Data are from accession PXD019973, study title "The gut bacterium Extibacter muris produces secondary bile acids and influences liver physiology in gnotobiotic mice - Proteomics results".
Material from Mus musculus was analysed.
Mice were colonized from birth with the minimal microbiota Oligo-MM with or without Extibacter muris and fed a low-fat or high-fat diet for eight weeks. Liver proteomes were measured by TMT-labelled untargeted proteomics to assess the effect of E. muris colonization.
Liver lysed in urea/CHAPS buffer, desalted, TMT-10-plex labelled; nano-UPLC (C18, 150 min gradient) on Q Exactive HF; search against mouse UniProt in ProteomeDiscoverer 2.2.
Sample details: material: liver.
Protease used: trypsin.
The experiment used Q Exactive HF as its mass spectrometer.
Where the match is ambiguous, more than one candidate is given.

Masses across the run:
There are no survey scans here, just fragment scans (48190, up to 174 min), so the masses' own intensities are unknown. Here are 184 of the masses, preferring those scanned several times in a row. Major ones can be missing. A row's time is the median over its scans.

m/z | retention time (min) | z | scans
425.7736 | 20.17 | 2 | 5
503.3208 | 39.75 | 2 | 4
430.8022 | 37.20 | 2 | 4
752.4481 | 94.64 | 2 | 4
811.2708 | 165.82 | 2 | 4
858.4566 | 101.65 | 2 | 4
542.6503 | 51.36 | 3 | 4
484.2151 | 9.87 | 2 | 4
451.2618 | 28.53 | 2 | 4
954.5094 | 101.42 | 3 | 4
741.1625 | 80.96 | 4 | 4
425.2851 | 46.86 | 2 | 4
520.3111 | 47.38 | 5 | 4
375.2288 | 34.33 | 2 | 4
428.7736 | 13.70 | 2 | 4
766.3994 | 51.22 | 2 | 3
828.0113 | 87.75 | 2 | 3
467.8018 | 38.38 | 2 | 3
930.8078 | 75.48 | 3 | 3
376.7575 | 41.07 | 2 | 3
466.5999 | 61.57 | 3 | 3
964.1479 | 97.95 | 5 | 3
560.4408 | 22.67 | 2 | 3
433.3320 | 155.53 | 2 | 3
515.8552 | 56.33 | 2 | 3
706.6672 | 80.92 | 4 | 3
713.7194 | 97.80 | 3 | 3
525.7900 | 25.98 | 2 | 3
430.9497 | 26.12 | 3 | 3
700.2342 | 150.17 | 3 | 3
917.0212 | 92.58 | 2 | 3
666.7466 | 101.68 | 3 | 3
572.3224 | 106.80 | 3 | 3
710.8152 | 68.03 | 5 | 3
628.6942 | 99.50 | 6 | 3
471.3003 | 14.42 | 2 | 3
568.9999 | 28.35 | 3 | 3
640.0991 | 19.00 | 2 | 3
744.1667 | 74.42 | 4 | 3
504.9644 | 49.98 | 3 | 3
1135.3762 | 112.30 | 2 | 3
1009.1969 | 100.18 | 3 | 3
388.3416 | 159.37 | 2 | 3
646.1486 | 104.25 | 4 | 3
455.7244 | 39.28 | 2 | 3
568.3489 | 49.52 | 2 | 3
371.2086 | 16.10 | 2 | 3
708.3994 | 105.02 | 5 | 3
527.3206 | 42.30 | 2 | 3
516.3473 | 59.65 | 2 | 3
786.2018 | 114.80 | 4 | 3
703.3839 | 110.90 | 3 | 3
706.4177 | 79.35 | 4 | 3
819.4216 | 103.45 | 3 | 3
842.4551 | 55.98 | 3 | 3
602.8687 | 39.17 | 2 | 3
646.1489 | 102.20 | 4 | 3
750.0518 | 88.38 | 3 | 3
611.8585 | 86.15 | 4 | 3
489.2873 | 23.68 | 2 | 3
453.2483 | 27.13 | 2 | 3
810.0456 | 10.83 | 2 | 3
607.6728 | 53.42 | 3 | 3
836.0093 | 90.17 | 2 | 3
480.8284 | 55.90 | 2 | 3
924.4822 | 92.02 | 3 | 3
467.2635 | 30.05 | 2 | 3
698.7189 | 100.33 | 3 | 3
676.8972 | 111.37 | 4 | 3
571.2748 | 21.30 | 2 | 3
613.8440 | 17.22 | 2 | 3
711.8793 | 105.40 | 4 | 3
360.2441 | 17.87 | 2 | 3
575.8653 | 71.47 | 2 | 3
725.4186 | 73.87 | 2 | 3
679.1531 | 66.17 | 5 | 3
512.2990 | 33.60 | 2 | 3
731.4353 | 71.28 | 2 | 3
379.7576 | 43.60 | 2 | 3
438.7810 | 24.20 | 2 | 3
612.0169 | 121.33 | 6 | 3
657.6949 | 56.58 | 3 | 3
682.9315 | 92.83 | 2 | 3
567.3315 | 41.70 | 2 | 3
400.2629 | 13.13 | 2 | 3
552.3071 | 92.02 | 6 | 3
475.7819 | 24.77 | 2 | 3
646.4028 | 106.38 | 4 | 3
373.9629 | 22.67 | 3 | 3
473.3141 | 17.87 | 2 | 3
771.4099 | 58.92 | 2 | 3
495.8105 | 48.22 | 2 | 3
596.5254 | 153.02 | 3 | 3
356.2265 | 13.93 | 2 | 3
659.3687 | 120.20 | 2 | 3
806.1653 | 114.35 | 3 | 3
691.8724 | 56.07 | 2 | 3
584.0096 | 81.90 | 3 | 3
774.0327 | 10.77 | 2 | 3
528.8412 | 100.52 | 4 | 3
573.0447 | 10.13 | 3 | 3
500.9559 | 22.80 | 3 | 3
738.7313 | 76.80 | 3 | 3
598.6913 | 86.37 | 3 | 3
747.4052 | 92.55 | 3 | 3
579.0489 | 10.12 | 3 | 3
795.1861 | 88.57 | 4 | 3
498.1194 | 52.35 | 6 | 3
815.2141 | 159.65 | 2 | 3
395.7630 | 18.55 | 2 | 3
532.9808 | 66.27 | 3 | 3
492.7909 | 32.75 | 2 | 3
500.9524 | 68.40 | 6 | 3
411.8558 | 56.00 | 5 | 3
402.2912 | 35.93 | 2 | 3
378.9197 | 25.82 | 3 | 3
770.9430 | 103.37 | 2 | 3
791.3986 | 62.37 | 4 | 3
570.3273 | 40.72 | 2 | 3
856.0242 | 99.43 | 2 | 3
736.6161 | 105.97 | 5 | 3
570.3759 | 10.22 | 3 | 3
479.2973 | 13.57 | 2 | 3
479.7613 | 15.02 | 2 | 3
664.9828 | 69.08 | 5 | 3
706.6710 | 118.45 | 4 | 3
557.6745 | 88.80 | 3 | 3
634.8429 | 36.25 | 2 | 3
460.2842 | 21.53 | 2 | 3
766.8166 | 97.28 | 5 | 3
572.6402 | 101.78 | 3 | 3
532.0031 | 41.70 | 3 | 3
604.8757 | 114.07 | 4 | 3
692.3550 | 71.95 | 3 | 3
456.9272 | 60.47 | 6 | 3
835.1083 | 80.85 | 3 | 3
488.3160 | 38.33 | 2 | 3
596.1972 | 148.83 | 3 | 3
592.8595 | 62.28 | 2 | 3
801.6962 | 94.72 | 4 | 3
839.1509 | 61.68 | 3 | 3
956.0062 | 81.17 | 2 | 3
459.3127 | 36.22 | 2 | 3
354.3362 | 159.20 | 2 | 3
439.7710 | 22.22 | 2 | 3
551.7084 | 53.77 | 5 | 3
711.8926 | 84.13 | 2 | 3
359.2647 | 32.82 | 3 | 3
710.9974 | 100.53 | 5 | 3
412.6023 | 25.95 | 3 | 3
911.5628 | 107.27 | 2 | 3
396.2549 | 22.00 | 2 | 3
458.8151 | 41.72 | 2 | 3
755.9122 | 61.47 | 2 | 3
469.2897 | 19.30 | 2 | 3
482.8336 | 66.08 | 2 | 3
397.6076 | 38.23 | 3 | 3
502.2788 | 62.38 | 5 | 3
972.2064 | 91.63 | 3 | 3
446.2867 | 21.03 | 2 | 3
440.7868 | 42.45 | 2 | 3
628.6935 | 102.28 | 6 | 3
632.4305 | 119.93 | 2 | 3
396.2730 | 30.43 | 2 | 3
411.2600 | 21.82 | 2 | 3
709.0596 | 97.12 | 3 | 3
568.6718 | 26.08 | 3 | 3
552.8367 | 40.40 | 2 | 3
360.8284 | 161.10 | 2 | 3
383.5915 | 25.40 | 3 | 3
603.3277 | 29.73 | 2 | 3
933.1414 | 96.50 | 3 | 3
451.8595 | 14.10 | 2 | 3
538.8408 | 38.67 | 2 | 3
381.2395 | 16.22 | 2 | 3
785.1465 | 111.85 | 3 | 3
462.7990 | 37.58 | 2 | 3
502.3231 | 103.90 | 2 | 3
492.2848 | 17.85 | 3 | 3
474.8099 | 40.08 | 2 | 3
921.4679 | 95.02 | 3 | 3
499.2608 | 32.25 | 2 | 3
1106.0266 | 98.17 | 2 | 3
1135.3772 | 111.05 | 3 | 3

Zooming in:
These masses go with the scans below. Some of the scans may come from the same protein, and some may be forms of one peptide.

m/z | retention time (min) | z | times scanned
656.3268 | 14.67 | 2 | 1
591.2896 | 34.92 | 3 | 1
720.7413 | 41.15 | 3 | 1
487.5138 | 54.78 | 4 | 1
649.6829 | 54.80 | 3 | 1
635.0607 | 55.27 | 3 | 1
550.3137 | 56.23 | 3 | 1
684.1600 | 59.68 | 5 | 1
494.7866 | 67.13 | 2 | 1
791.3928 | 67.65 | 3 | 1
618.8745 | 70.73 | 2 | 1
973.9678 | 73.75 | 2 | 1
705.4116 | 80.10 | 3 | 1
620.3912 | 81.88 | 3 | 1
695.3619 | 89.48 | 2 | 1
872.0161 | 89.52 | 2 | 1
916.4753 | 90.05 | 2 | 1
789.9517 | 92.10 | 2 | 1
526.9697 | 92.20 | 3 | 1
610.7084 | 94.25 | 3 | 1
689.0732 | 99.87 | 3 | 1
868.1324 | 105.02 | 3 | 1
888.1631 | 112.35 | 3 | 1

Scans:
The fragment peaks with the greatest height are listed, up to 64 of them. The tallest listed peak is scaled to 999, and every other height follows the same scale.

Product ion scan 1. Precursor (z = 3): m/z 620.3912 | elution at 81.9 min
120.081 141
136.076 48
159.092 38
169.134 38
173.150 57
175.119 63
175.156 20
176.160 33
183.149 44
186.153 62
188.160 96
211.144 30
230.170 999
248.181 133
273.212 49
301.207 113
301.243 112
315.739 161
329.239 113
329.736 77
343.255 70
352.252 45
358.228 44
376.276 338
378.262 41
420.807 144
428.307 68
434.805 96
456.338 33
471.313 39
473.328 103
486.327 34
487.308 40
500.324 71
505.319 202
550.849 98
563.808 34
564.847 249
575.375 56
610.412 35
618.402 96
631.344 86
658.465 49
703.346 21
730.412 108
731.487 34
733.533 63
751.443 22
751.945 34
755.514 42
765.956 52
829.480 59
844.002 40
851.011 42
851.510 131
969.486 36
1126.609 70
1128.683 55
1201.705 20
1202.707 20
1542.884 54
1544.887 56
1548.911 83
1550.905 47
Proposed peptides:
1. (tmt)-AK(tmt)PLMELIEK(tmt) - secure
Source protein: Endothelin-converting enzyme 1 (Ece1, Q4PZA2)
Identified fragments:
cleaved tag 230.170
a(1) 273.212
b(1) 301.207
b(2)++ 329.736
y(1) 376.276
b(3)++ 378.262
b(4)++ 434.805
y(2)-H2O 487.308
b(5)++ 500.324
y(2) 505.319
b(6)++ 564.847
y(3) 618.402
b(2) 658.465
y(4) 731.487
b(3) 755.514
b(6) 1128.683
y(8) 1201.705
y(8) M+1 1202.707

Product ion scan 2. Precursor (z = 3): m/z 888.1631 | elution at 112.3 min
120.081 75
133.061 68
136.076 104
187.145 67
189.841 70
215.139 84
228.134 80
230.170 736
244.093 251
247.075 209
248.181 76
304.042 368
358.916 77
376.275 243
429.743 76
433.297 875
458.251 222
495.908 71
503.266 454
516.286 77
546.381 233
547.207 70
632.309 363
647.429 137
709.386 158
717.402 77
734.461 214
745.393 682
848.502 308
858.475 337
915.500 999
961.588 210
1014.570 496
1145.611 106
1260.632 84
Proposed peptides:
1. (tmt)-GTDELLGVMDQVTIINSTLGK(tmt) - secure
Source protein: 2-amino-3-ketobutyrate coenzyme A ligase, mitochondrial (Gcat, O88986)
Identified fragments:
internal TI-CO 187.145
internal TI 215.139
internal QV 228.134
cleaved tag 230.170
internal DQ 244.093
internal MD 247.075
y(1) 376.275
y(2) 433.297
b(3) 503.266
y(3) 546.381
b(4) 632.309
y(4) 647.429
a(5) 717.402
y(5) 734.461
b(5) 745.393
y(6) 848.502
b(6) 858.475
b(7) 915.500
y(7) 961.588
b(8) 1014.570
b(9) 1145.611
b(10) 1260.632

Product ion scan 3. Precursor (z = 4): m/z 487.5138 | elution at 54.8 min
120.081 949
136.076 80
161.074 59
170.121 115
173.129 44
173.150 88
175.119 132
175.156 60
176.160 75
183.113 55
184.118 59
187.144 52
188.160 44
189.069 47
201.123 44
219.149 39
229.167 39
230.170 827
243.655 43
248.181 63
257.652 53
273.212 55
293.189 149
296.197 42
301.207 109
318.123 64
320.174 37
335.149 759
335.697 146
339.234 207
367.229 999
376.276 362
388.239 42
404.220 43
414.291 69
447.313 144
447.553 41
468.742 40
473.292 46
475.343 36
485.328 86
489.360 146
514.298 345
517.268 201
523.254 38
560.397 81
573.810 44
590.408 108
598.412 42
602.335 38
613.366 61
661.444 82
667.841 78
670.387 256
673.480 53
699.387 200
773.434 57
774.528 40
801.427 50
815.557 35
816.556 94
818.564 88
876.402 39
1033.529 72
Proposed peptides:
1. (tmt)-HFVGMLPEK(tmt)DC(cam)R - secure
Source protein: Destrin (Dstn, Q9R0P5)
Identified fragments:
imm(F) 120.081
internal GM-CO 161.074
y(1) 175.119
b(1)++ 184.118
internal GM 189.069
cleaved tag 230.170
b(2)++ 257.652
y(2)-NH3 318.123
y(2) 335.149
b(4)++ 335.697
a(1) 339.234
b(1) 367.229
y(4)++ 404.220
y(5)++ 468.742
internal K(tmt)D 473.292
b(2) 514.298
y(6)++ 517.268
y(7)++ 573.810
internal EK(tmt)D 602.335
b(3) 613.366
y(9)++ 667.841
b(4) 670.387
internal PEK(tmt)D 699.387
a(5) 773.434
b(5) 801.427
y(6) 1033.529

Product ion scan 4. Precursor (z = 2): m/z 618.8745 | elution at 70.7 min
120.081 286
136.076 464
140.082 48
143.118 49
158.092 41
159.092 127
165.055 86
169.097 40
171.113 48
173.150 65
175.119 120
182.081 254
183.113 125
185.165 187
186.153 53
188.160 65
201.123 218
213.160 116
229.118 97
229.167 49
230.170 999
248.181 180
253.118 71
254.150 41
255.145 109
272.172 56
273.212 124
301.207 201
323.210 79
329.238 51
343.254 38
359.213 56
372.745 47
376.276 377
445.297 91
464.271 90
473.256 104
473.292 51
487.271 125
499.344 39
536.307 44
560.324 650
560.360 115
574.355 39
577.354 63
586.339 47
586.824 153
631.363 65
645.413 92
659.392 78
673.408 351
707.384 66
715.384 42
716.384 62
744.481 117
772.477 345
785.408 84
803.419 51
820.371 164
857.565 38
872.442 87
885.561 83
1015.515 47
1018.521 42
Proposed peptides: no reliable match

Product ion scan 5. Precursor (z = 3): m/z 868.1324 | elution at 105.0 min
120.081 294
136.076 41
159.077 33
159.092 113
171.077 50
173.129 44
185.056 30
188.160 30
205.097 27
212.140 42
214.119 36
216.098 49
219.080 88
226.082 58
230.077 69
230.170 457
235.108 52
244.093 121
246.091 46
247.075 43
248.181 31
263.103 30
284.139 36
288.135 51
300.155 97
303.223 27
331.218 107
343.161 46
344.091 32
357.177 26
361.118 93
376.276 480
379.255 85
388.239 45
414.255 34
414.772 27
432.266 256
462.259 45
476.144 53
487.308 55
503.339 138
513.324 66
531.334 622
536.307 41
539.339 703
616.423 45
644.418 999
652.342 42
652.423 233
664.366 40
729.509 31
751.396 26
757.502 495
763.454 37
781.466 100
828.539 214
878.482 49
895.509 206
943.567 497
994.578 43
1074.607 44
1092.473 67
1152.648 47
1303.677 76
Proposed peptides:
1. (tmt)-TTVLLADMNDFGTVNEIYK(tmt) - secure
Source protein: 2-iminobutanoate/2-iminopropanoate deaminase (Rida, P52760)
Identified fragments:
imm(F) 120.081
imm(Y) 136.076
internal GT 159.077
internal FG 205.097
internal VN 214.119
internal NE-CO 216.098
internal DM-CO 219.080
internal NE-H2O 226.082
internal ND 230.077
cleaved tag 230.170
internal DF-CO 235.108
internal NE 244.093
internal MN 246.091
internal DM 247.075
internal DF 263.103
internal LAD 300.155
a(1) 303.223
b(1) 331.218
internal VNE 343.161
internal NEI 357.177
internal DMN 361.118
y(1) 376.276
b(2)-H2O 414.255
b(2) 432.266
internal DMND 476.144
a(3) 503.339
b(3)-H2O 513.324
b(3) 531.334
y(2) 539.339
a(4) 616.423
b(4) 644.418
y(3) 652.423
a(5) 729.509
b(5) 757.502
y(4)-H2O 763.454
y(4) 781.466
b(6) 828.539
y(5)-NH3 878.482
y(5) 895.509
b(7) 943.567
y(6) 994.578
b(8) 1074.607
y(8) 1152.648
b(10) 1303.677

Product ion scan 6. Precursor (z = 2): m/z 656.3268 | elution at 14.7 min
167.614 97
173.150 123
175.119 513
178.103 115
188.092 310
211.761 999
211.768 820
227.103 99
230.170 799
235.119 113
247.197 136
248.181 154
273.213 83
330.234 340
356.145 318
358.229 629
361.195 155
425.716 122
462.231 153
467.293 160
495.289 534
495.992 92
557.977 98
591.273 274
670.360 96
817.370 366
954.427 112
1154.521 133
Proposed peptides:
1. (tmt)-QHPEEASER - secure
Source protein: Tight junction protein 1 (Tjp1, P39447)
Identified fragments:
y(1) 175.119
internal PE 227.103
cleaved tag 230.170
internal HP 235.119
a(1) 330.234
internal PEE 356.145
b(1) 358.229
b(4)++ 361.195
b(5)++ 425.716
y(4) 462.231
a(2) 467.293
b(2) 495.289
y(5) 591.273
y(7) 817.370
y(8) 954.427

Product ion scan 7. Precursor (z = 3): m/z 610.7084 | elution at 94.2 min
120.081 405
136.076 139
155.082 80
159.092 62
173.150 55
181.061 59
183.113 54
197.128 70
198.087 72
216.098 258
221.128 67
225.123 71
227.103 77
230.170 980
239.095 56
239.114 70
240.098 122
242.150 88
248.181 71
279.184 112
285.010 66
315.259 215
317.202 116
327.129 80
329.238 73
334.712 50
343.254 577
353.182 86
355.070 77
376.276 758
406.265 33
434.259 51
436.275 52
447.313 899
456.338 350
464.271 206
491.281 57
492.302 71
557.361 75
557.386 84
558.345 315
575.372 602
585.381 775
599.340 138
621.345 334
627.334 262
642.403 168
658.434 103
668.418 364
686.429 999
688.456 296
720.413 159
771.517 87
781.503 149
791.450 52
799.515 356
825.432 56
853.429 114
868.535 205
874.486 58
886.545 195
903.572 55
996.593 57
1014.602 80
Proposed peptides:
1. (tmt)-IIETLSQQLQAK(tmt) - secure
Source protein: Prefoldin subunit 2 (Pfdn2, O70591)
Identified fragments:
internal SQ-H2O 198.087
internal SQ 216.098
cleaved tag 230.170
internal QL 242.150
a(1) 315.259
b(1) 343.254
y(1) 376.276
y(2) 447.313
b(2) 456.338
y(3)-H2O 557.361
a(3) 557.386
y(3)-NH3 558.345
y(3) 575.372
b(3) 585.381
a(4) 658.434
b(4)-H2O 668.418
b(4) 686.429
y(4) 688.456
a(5) 771.517
b(5)-H2O 781.503
b(5) 799.515
b(6)-H2O 868.535
b(6) 886.545
b(7)-H2O 996.593
b(7) 1014.602

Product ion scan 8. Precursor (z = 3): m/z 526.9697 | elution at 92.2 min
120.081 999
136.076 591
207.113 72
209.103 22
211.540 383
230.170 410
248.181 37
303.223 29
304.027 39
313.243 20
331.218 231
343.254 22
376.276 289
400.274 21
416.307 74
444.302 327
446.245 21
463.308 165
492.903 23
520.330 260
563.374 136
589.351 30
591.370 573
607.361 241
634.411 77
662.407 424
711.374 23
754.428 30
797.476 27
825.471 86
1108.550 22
Proposed peptides:
1. (tmt)-TIFAYFSGSK(tmt) - secure
Source protein: Thioredoxin domain-containing protein 17 (Txndc17, Q9CQM5)
Identified fragments:
imm(F) 120.081
imm(Y) 136.076
cleaved tag 230.170
a(1) 303.223
b(1) 331.218
y(1) 376.276
a(2) 416.307
b(2) 444.302
y(2) 463.308
y(3) 520.330
a(3) 563.374
y(4)-H2O 589.351
b(3) 591.370
y(4) 607.361
a(4) 634.411
b(4) 662.407
y(5) 754.428
a(5) 797.476
b(5) 825.471

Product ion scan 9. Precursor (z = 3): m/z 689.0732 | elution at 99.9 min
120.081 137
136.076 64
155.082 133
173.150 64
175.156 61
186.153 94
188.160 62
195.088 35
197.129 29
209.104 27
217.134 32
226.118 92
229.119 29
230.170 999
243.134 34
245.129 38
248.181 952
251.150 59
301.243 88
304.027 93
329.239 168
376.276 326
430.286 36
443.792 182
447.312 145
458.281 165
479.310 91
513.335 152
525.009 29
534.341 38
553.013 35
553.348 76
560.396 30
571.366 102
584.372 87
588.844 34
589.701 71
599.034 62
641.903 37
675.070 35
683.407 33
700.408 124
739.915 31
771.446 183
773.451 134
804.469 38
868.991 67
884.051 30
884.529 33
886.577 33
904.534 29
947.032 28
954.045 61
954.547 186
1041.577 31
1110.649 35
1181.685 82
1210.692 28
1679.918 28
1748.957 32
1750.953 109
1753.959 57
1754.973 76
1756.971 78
Proposed peptides: no peptide assigned

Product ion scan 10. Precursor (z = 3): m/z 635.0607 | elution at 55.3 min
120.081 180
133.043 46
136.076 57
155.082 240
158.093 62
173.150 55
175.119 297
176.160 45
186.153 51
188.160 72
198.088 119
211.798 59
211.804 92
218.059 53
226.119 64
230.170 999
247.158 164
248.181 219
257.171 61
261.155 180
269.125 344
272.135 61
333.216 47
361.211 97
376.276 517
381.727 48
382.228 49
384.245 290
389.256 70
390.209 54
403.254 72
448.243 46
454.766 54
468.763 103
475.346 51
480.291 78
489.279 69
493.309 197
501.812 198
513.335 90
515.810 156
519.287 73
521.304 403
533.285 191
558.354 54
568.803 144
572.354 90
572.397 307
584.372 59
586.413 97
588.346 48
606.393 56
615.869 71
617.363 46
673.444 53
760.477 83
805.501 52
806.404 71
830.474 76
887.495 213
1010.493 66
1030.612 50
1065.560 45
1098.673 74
Proposed peptides:
1. (tmt)-MSK(tmt)PGAISTPVK(tmt) - secure
Source protein: Tight junction protein 1 (Tjp1, P39447)
Identified fragments:
internal PGA 226.119
cleaved tag 230.170
a(1) 333.216
b(1) 361.211
y(1) 376.276
b(3)++ 403.254
b(2) 448.243
y(2) 475.346
b(5)++ 480.291
b(6)++ 515.810
b(7)++ 572.354
y(3) 572.397
b(8)++ 615.869
y(4) 673.444
y(5) 760.477
b(3) 805.501
b(6) 1030.612
y(9) 1098.673
Further peaks fit a co-eluting peptide: (tmt)-PGHLQEGFGC(cam)VVTNR/3 at m/z 634.00, with y(1) 175.119, b(2) 384.245, y(3) 390.209, y(4) 489.279, b(3) 521.304, y(5) 588.346

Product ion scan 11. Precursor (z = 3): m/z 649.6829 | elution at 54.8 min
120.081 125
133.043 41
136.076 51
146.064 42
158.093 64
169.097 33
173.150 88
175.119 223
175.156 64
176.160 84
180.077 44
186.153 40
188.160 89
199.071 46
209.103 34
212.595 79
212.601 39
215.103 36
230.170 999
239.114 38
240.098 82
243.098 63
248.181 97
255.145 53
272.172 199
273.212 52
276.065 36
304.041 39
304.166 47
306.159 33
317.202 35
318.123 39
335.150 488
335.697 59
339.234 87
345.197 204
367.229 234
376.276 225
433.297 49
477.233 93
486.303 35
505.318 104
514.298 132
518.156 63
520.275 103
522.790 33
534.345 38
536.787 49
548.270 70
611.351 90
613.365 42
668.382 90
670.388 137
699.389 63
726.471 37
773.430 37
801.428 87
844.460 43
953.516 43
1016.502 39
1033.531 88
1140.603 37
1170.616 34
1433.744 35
Same neutral mass as scan 3, at another charge and at about the same time. Recurring here: scan 3's b(2), b(3), b(4), b(4)++, b(5), y(1), y(2) and y(6).
Proposed peptides:
1. (tmt)-HFVGMLPEK(tmt)DC(cam)R - secure
Source protein: Destrin (Dstn, Q9R0P5)
Identified fragments:
imm(F) 120.081
imm(C(cam)) 133.043
y(1)-NH3 158.093
y(1) 175.119
cleaved tag 230.170
internal FVG 304.166
y(2)-NH3 318.123
y(2) 335.150
b(4)++ 335.697
a(1) 339.234
b(1) 367.229
a(2) 486.303
b(2) 514.298
b(3) 613.365
b(4) 670.388
internal PEK(tmt)D 699.389
a(5) 773.430
b(5) 801.428
y(6)-NH3 1016.502
y(6) 1033.531
b(8) 1140.603
y(10) 1433.744

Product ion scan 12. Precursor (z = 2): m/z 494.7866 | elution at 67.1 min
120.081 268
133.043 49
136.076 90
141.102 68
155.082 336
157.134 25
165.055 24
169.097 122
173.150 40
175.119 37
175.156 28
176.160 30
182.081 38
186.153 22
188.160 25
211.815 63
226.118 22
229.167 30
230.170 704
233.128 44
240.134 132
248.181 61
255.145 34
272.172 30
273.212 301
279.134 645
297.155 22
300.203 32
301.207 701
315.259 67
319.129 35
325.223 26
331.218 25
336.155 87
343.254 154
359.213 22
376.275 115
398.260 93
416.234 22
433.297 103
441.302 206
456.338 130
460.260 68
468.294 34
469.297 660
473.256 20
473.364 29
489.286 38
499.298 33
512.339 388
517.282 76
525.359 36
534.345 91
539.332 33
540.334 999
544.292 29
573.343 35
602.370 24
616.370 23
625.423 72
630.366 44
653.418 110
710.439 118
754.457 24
Proposed peptides:
1. (tmt)-APAAIGPY - secure
Source protein: 2-iminobutanoate/2-iminopropanoate deaminase (Rida, P52760)
Identified fragments:
imm(Y) 136.076
internal PA-CO 141.102
internal GP 155.082
internal PA 169.097
y(1) 182.081
cleaved tag 230.170
internal PAA 240.134
a(1) 273.212
y(2) 279.134
b(1) 301.207
y(3) 336.155
b(2) 398.260
a(3) 441.302
b(3) 469.297
a(4) 512.339
b(4) 540.334
a(5) 625.423
b(5) 653.418
b(6) 710.439

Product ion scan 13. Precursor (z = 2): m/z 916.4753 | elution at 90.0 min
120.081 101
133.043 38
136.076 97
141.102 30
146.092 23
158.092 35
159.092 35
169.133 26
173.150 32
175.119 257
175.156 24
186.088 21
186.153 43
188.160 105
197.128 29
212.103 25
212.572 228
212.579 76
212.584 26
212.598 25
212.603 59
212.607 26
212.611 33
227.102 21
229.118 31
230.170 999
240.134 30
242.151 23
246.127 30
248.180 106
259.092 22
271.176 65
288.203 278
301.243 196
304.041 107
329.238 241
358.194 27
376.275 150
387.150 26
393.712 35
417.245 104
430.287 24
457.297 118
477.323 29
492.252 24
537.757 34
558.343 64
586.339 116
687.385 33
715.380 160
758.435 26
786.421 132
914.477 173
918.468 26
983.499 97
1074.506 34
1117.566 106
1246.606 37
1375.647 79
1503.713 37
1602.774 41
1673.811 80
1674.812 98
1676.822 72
Proposed peptides:
1. (tmt)-VQEEAQC(cam)LVEELR - secure
Source protein: Cytochrome P450 2C29 (Cyp2c29, Q64458) (or a close relative)
Identified fragments:
imm(C(cam)) 133.043
y(1)-NH3 158.092
y(1) 175.119
internal VE 229.118
cleaved tag 230.170
internal EE 259.092
y(2)-NH3 271.176
y(2) 288.203
a(1) 301.243
b(1) 329.238
internal QEE 387.150
y(3) 417.245
b(2) 457.297
a(3) 558.343
b(3) 586.339
a(4) 687.385
b(4) 715.380
y(6) 758.435
b(5) 786.421
b(6) 914.477
y(7) 918.468
b(7) 1074.506
y(9) 1117.566
y(10) 1246.606
y(11) 1375.647
y(12) 1503.713

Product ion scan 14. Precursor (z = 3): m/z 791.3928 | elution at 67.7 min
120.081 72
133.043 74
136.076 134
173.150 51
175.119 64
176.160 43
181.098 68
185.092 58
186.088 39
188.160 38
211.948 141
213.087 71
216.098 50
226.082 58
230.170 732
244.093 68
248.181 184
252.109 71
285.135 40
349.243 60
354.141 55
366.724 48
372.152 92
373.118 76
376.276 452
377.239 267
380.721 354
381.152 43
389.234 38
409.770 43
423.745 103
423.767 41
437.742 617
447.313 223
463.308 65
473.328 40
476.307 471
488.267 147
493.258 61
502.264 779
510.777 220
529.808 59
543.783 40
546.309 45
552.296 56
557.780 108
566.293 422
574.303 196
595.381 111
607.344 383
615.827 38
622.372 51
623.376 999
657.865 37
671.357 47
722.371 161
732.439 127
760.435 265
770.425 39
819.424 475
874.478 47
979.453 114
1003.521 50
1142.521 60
Proposed peptides:
1. (tmt)-FVFHNEQVYC(cam)PDC(cam)AK(tmt) - secure
Source protein: Four and a half LIM domains protein 1 (Fhl1, P97447)
Identified fragments:
imm(F) 120.081
imm(C(cam)) 133.043
imm(Y) 136.076
internal PD-CO 185.092
internal PD 213.087
internal NE-CO 216.098
internal NE-H2O 226.082
cleaved tag 230.170
internal NE 244.093
internal HN 252.109
internal FH 285.135
a(1) 349.243
internal NEQ-H2O 354.141
internal NEQ 372.152
internal C(cam)PD 373.118
y(1) 376.276
b(1) 377.239
b(4)++ 380.721
internal HNE 381.152
b(5)++ 437.742
y(2) 447.313
b(2) 476.307
b(6)-H2O++ 493.258
b(6)++ 502.264
b(7)-NH3++ 557.780
b(7)++ 566.293
a(3) 595.381
y(3) 607.344
b(8)++ 615.827
b(3) 623.376
y(4) 722.371
a(4) 732.439
b(4) 760.435
y(5) 819.424
b(5) 874.478
y(6) 979.453
b(6) 1003.521
y(7) 1142.521

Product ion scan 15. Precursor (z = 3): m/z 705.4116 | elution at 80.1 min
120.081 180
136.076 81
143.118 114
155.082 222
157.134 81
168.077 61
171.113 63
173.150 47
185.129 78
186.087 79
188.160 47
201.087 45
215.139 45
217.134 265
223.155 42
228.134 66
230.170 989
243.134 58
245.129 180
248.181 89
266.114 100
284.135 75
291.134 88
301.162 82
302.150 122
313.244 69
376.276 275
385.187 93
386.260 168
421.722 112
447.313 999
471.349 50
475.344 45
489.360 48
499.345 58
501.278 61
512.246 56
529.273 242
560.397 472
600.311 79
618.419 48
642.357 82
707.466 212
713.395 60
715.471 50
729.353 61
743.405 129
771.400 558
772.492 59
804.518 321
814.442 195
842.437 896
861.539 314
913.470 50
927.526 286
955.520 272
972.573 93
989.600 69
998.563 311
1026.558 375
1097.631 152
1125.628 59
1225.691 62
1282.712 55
Proposed peptides:
1. GSRVEIEAIAVQGPFIK(tmt)A - secure
Source protein: 2-iminobutanoate/2-iminopropanoate deaminase (Rida, P52760)
Identified fragments:
imm(F) 120.081
internal AV-CO 143.118
internal GP 155.082
internal AI-CO 157.134
internal AV 171.113
internal AI 185.129
internal QG 186.087
internal EA 201.087
internal EI-CO 215.139
internal PF-CO 217.134
internal VQ 228.134
cleaved tag 230.170
internal EI 243.134
internal PF 245.129
b(3)-NH3 284.135
b(3) 301.162
internal GPF 302.150
b(8)++ 421.722
y(2) 447.313
internal IK(tmt) 471.349
a(5) 501.278
b(5)-NH3 512.246
b(5) 529.273
y(3) 560.397
internal FIK(tmt) 618.419
b(6) 642.357
y(4) 707.466
internal PFIK(tmt) 715.471
a(7) 743.405
b(7) 771.400
y(5) 804.518
a(8) 814.442
b(8) 842.437
y(6) 861.539
a(9) 927.526
b(9) 955.520
y(7)-NH3 972.573
y(7) 989.600
a(10) 998.563
b(10) 1026.558
a(11) 1097.631
b(11) 1125.628

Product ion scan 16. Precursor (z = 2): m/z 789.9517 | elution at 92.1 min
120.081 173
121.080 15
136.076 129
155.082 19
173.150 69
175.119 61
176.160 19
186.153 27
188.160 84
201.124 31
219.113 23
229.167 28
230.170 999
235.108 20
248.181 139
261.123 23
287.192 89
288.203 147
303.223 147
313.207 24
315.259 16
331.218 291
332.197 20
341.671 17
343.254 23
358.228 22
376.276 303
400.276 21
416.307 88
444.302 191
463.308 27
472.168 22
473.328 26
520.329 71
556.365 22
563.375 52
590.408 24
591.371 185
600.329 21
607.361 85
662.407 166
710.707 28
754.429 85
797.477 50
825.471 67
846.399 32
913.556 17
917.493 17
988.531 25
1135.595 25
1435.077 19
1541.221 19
The same neutral mass as scan 8, in a different charge state and at about the same time. The peaks in common include scan 8's b(3), b(4), b(5), y(1), y(2), y(3), y(4) and y(5).
Proposed peptides:
1. (tmt)-TIFAYFSGSK(tmt) - secure
Source protein: Thioredoxin domain-containing protein 17 (Txndc17, Q9CQM5)
Identified fragments:
imm(F) 120.081
imm(Y) 136.076
internal FA 219.113
cleaved tag 230.170
internal AY 235.108
a(1) 303.223
b(1) 331.218
internal IFA 332.197
y(1) 376.276
a(2) 416.307
b(2) 444.302
y(2) 463.308
y(3) 520.329
a(3) 563.375
b(3) 591.371
y(4) 607.361
b(4) 662.407
y(5) 754.429
a(5) 797.477
b(5) 825.471
y(6) 917.493
y(7) 988.531
y(8) 1135.595

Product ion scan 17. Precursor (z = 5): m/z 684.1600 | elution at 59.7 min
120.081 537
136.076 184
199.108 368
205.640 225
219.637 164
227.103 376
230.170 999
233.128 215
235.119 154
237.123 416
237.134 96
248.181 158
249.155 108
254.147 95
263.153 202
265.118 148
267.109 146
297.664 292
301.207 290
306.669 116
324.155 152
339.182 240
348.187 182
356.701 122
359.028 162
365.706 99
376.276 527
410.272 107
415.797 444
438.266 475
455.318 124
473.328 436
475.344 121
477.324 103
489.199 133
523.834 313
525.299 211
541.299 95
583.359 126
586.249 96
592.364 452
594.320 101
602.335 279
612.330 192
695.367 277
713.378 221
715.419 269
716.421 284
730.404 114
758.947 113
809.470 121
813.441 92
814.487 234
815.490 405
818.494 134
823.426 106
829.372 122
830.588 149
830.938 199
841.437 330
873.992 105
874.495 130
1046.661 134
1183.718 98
Proposed peptides:
1. (tmt)-AHSSTQPPEFDSGVETFSVHTDK(tmt)PK(tmt) isolated at M+1 - secure
Source protein: Tight junction protein 1 (Tjp1, P39447)
Identified fragments:
imm(F) 120.081
internal PE-CO 199.108
b(2)++ 219.637
internal PE 227.103
cleaved tag 230.170
internal VH 237.134
b(3)-H2O++ 254.147
b(3)++ 263.153
b(4)-H2O++ 297.664
b(1) 301.207
b(4)++ 306.669
internal PPE 324.155
b(5)-H2O++ 348.187
y(1) 376.276
a(2) 410.272
y(3)++ 415.797
b(2) 438.266
y(2)-H2O 455.318
y(2) 473.328
internal PEFD 489.199
y(5)++ 523.834
b(3) 525.299
y(6)-H2O++ 583.359
internal PPEFD 586.249
y(6)++ 592.364
b(4)-H2O 594.320
b(4) 612.330
b(5)-H2O 695.367
b(5) 713.378
y(9)++ 758.947
y(10)++ 809.470
a(6) 813.441
b(6)-H2O 823.426
y(3) 830.588
b(6) 841.437
y(11)++ 873.992
y(11)++ M+1 874.495
y(5) 1046.661
y(6) 1183.718

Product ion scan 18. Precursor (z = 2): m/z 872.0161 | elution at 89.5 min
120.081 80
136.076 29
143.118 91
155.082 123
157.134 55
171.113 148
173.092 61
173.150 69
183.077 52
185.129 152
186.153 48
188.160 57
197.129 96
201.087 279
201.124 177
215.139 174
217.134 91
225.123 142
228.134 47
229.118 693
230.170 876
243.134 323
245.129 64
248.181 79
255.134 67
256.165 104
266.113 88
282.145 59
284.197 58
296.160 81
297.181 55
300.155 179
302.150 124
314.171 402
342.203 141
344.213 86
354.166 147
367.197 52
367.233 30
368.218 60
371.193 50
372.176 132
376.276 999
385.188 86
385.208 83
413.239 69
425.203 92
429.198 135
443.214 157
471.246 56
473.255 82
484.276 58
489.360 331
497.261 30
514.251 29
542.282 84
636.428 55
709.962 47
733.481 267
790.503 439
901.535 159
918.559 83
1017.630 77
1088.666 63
Proposed peptides:
1. VEIEAIAVQGPFIK(tmt) - secure
Source protein: 2-iminobutanoate/2-iminopropanoate deaminase (Rida, P52760)
Identified fragments:
imm(F) 120.081
a(2) 201.124
b(2) 229.118
cleaved tag 230.170
internal AIA 256.165
internal IAV 284.197
internal IEA-H2O 296.160
internal GPF 302.150
internal IEA 314.171
b(3) 342.203
internal EIE-H2O 354.166
internal EIE 372.176
y(1) 376.276
internal EAIA 385.208
internal EIEA 443.214
b(4) 471.246
y(2) 489.360
b(5) 542.282
y(3) 636.428
y(4) 733.481
y(5) 790.503
y(6)-NH3 901.535
y(6) 918.559
y(7) 1017.630
y(8) 1088.666

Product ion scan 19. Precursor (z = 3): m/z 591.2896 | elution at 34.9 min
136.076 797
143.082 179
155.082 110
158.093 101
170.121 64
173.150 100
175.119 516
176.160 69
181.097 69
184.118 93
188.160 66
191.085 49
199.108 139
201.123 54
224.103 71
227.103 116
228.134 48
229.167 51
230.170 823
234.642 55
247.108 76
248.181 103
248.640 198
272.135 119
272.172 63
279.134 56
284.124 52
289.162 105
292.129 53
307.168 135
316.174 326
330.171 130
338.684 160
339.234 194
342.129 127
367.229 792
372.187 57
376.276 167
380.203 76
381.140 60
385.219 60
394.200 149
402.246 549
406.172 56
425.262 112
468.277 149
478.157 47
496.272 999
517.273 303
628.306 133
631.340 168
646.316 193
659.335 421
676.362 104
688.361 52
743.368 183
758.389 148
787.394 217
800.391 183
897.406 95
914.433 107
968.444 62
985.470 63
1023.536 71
Proposed peptides:
1. (tmt)-HEYQANGPEDLNR - secure
Source protein: Destrin (Dstn, Q9R0P5)
Identified fragments:
imm(Y) 136.076
internal GP 155.082
y(1)-NH3 158.093
y(1) 175.119
b(1)++ 184.118
internal PE-CO 199.108
internal PE 227.103
internal LN 228.134
cleaved tag 230.170
b(2)++ 248.640
y(2)-NH3 272.135
internal GPE 284.124
y(2) 289.162
internal YQ 292.129
b(3)++ 330.171
a(1) 339.234
internal PED 342.129
b(1) 367.229
y(6)++ 372.187
y(3)-NH3 385.219
b(4)++ 394.200
y(3) 402.246
a(2) 468.277
b(2) 496.272
y(4) 517.273
a(3) 631.340
y(5) 646.316
b(3) 659.335
y(6) 743.368
b(4) 787.394
y(7) 800.391
y(8)-NH3 897.406
y(8) 914.433
y(9)-NH3 968.444
y(9) 985.470

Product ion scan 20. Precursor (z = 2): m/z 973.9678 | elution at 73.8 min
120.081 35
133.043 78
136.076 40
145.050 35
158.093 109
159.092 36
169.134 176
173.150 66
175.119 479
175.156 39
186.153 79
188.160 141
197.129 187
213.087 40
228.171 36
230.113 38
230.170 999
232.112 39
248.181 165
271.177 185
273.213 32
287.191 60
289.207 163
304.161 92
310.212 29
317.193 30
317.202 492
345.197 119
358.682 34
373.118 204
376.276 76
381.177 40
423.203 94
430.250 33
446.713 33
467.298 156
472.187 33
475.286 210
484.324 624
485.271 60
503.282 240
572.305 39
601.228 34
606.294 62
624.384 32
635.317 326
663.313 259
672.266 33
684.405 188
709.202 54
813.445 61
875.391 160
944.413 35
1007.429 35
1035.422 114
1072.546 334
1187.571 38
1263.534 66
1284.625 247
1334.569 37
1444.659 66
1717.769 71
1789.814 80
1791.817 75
Proposed peptides:
1. (tmt)-SWC(cam)PDC(cam)VEAEPVIR - secure
Source protein: Thioredoxin domain-containing protein 17 (Txndc17, Q9CQM5)
Identified fragments:
imm(C(cam)) 133.043
y(1)-NH3 158.093
imm(W) 159.092
internal PV-CO 169.134
y(1) 175.119
internal PV 197.129
internal PD 213.087
cleaved tag 230.170
y(2)-NH3 271.177
a(1) 289.207
internal PVI 310.212
b(1) 317.202
internal C(cam)PD 373.118
y(4)-NH3 467.298
internal PDC(cam)V 472.187
a(2) 475.286
y(4) 484.324
b(2)-H2O 485.271
b(2) 503.282
internal PDC(cam)VE 601.228
a(3) 635.317
b(3) 663.313
internal PDC(cam)VEA 672.266
y(6) 684.405
y(7) 813.445
b(5) 875.391
a(6) 1007.429
b(6) 1035.422
y(9) 1072.546
y(10) 1187.571
b(8) 1263.534
y(11) 1284.625
b(9) 1334.569
y(12) 1444.659

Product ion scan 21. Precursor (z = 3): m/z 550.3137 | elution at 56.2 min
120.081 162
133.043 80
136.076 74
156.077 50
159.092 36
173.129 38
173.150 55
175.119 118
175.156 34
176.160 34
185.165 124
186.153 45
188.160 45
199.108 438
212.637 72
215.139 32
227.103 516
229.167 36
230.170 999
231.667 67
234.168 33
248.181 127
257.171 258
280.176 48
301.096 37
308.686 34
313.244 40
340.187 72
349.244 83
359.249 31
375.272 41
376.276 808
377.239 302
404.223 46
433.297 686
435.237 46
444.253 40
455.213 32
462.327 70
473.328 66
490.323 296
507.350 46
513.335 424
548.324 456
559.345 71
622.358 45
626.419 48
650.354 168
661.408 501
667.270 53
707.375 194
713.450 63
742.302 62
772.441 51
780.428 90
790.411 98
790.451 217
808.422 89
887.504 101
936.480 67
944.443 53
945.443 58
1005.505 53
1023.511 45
Proposed peptides:
1. (tmt)-FIC(cam)GTQSIHK(tmt) - secure
Source protein: 2-amino-3-ketobutyrate coenzyme A ligase, mitochondrial (Gcat, O88986)
Identified fragments:
imm(F) 120.081
imm(C(cam)) 133.043
cleaved tag 230.170
y(2)++ 257.171
a(1) 349.244
y(1)-NH3 359.249
y(1) 376.276
b(1) 377.239
a(2) 462.327
b(2) 490.323
y(2) 513.335
a(3) 622.358
y(3) 626.419
b(3) 650.354
b(4) 707.375
y(4) 713.450
a(5) 780.428
b(5)-H2O 790.411
b(5) 808.422
b(6) 936.480
b(7)-H2O 1005.505
b(7) 1023.511

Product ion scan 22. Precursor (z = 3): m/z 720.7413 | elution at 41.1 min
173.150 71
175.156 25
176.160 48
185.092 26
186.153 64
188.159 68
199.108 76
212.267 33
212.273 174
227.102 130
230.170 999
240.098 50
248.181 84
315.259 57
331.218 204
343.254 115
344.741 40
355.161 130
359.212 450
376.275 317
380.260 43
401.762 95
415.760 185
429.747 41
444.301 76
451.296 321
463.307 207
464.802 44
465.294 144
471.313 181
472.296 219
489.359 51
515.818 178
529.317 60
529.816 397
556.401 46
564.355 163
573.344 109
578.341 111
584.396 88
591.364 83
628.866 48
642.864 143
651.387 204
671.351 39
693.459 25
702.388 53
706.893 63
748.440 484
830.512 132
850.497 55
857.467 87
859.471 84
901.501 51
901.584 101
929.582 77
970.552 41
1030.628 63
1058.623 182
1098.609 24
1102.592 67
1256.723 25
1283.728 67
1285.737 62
Proposed peptides:
1. (tmt)-EK(tmt)NVEPEQPSTSK(tmt) - secure
Source protein: Cell death regulator Aven (Aven, Q9D9K3)
Identified fragments:
internal PS 185.092
internal EP-CO 199.108
internal EP 227.102
cleaved tag 230.170
a(1) 331.218
internal PEQ 355.161
b(1) 359.212
y(1) 376.275
b(3)++ 415.760
y(6)-H2O++ 429.747
y(2) 463.307
b(4)++ 465.294
b(5)++ 529.816
y(3) 564.355
b(6)++ 578.341
b(7)++ 642.864
y(4) 651.387
b(8)++ 706.893
y(5) 748.440
b(3) 830.512
y(6)-NH3 859.471
y(12)++ 901.501
a(4) 901.584
b(4) 929.582
a(5) 1030.628
b(5) 1058.623
y(8) 1102.592

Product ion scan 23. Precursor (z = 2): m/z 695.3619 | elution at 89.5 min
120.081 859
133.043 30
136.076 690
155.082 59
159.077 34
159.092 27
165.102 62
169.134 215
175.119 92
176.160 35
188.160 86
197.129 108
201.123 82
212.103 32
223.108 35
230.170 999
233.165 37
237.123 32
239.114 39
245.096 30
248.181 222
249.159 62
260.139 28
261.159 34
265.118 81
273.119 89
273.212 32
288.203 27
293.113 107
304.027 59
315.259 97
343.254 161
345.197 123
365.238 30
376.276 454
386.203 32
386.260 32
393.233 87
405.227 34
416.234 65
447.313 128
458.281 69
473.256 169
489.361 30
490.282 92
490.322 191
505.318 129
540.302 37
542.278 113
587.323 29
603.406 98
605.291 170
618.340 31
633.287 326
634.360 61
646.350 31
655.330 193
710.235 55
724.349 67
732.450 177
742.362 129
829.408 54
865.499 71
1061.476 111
Proposed peptides: none found

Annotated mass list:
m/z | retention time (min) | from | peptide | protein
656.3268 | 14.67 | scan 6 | (tmt)-QHPEEASER | Tjp1
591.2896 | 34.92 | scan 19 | (tmt)-HEYQANGPEDLNR | Dstn
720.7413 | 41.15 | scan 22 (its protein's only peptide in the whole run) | (tmt)-EK(tmt)NVEPEQPSTSK(tmt) | Aven (rests on one peptide)
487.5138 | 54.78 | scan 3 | (tmt)-HFVGMLPEK(tmt)DC(cam)R | Dstn
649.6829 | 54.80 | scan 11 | (tmt)-HFVGMLPEK(tmt)DC(cam)R | Dstn
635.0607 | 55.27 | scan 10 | (tmt)-MSK(tmt)PGAISTPVK(tmt) | Tjp1
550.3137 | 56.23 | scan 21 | (tmt)-FIC(cam)GTQSIHK(tmt) | Gcat
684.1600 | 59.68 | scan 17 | (tmt)-AHSSTQPPEFDSGVETFSVHTDK(tmt)PK(tmt) isolated at M+1 | Tjp1
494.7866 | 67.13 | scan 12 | (tmt)-APAAIGPY | Rida
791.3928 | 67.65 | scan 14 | (tmt)-FVFHNEQVYC(cam)PDC(cam)AK(tmt) | Fhl1
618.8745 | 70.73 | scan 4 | unknown | -
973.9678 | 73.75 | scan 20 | (tmt)-SWC(cam)PDC(cam)VEAEPVIR | Txndc17
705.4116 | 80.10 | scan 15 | GSRVEIEAIAVQGPFIK(tmt)A | Rida
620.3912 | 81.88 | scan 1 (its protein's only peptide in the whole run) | (tmt)-AK(tmt)PLMELIEK(tmt) | Ece1 (rests on one peptide)
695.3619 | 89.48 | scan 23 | unknown | -
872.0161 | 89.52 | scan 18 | VEIEAIAVQGPFIK(tmt) | Rida
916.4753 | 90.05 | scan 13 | (tmt)-VQEEAQC(cam)LVEELR | Cyp2c29 (or a close relative)
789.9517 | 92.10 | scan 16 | (tmt)-TIFAYFSGSK(tmt) | Txndc17
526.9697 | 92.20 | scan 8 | (tmt)-TIFAYFSGSK(tmt) | Txndc17
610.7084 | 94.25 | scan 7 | (tmt)-IIETLSQQLQAK(tmt) | Pfdn2
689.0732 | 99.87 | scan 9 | unknown | -
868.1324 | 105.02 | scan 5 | (tmt)-TTVLLADMNDFGTVNEIYK(tmt) | Rida
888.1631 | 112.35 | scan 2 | (tmt)-GTDELLGVMDQVTIINSTLGK(tmt) | Gcat

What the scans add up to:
- Scans 2 and 21: 2 peptides of 2-amino-3-ketobutyrate coenzyme A ligase, mitochondrial (Gcat, O88986). These scans cover residues 101-110 and 242-262 of its 416 residues.
- Scans 3, 11 and 19: 2 peptides of Destrin (Dstn, Q9R0P5). These scans cover residues 70-81 and 133-145 of its 165 residues.
- Scans 5, 12, 15 and 18: 4 peptides of 2-iminobutanoate/2-iminopropanoate deaminase (Rida, P52760). These scans cover residues 14-21, 79-97 and 118-135 of its 135 residues.
- Scans 6, 10 and 17: 3 peptides of Tight junction protein 1 (Tjp1, P39447). These scans cover residues 346-357, 1117-1125 and 1574-1598 of its 1745 residues.
- Scans 8, 16 and 20: 2 peptides of Thioredoxin domain-containing protein 17 (Txndc17, Q9CQM5). These scans cover residues 26-35 and 41-54 of its 123 residues.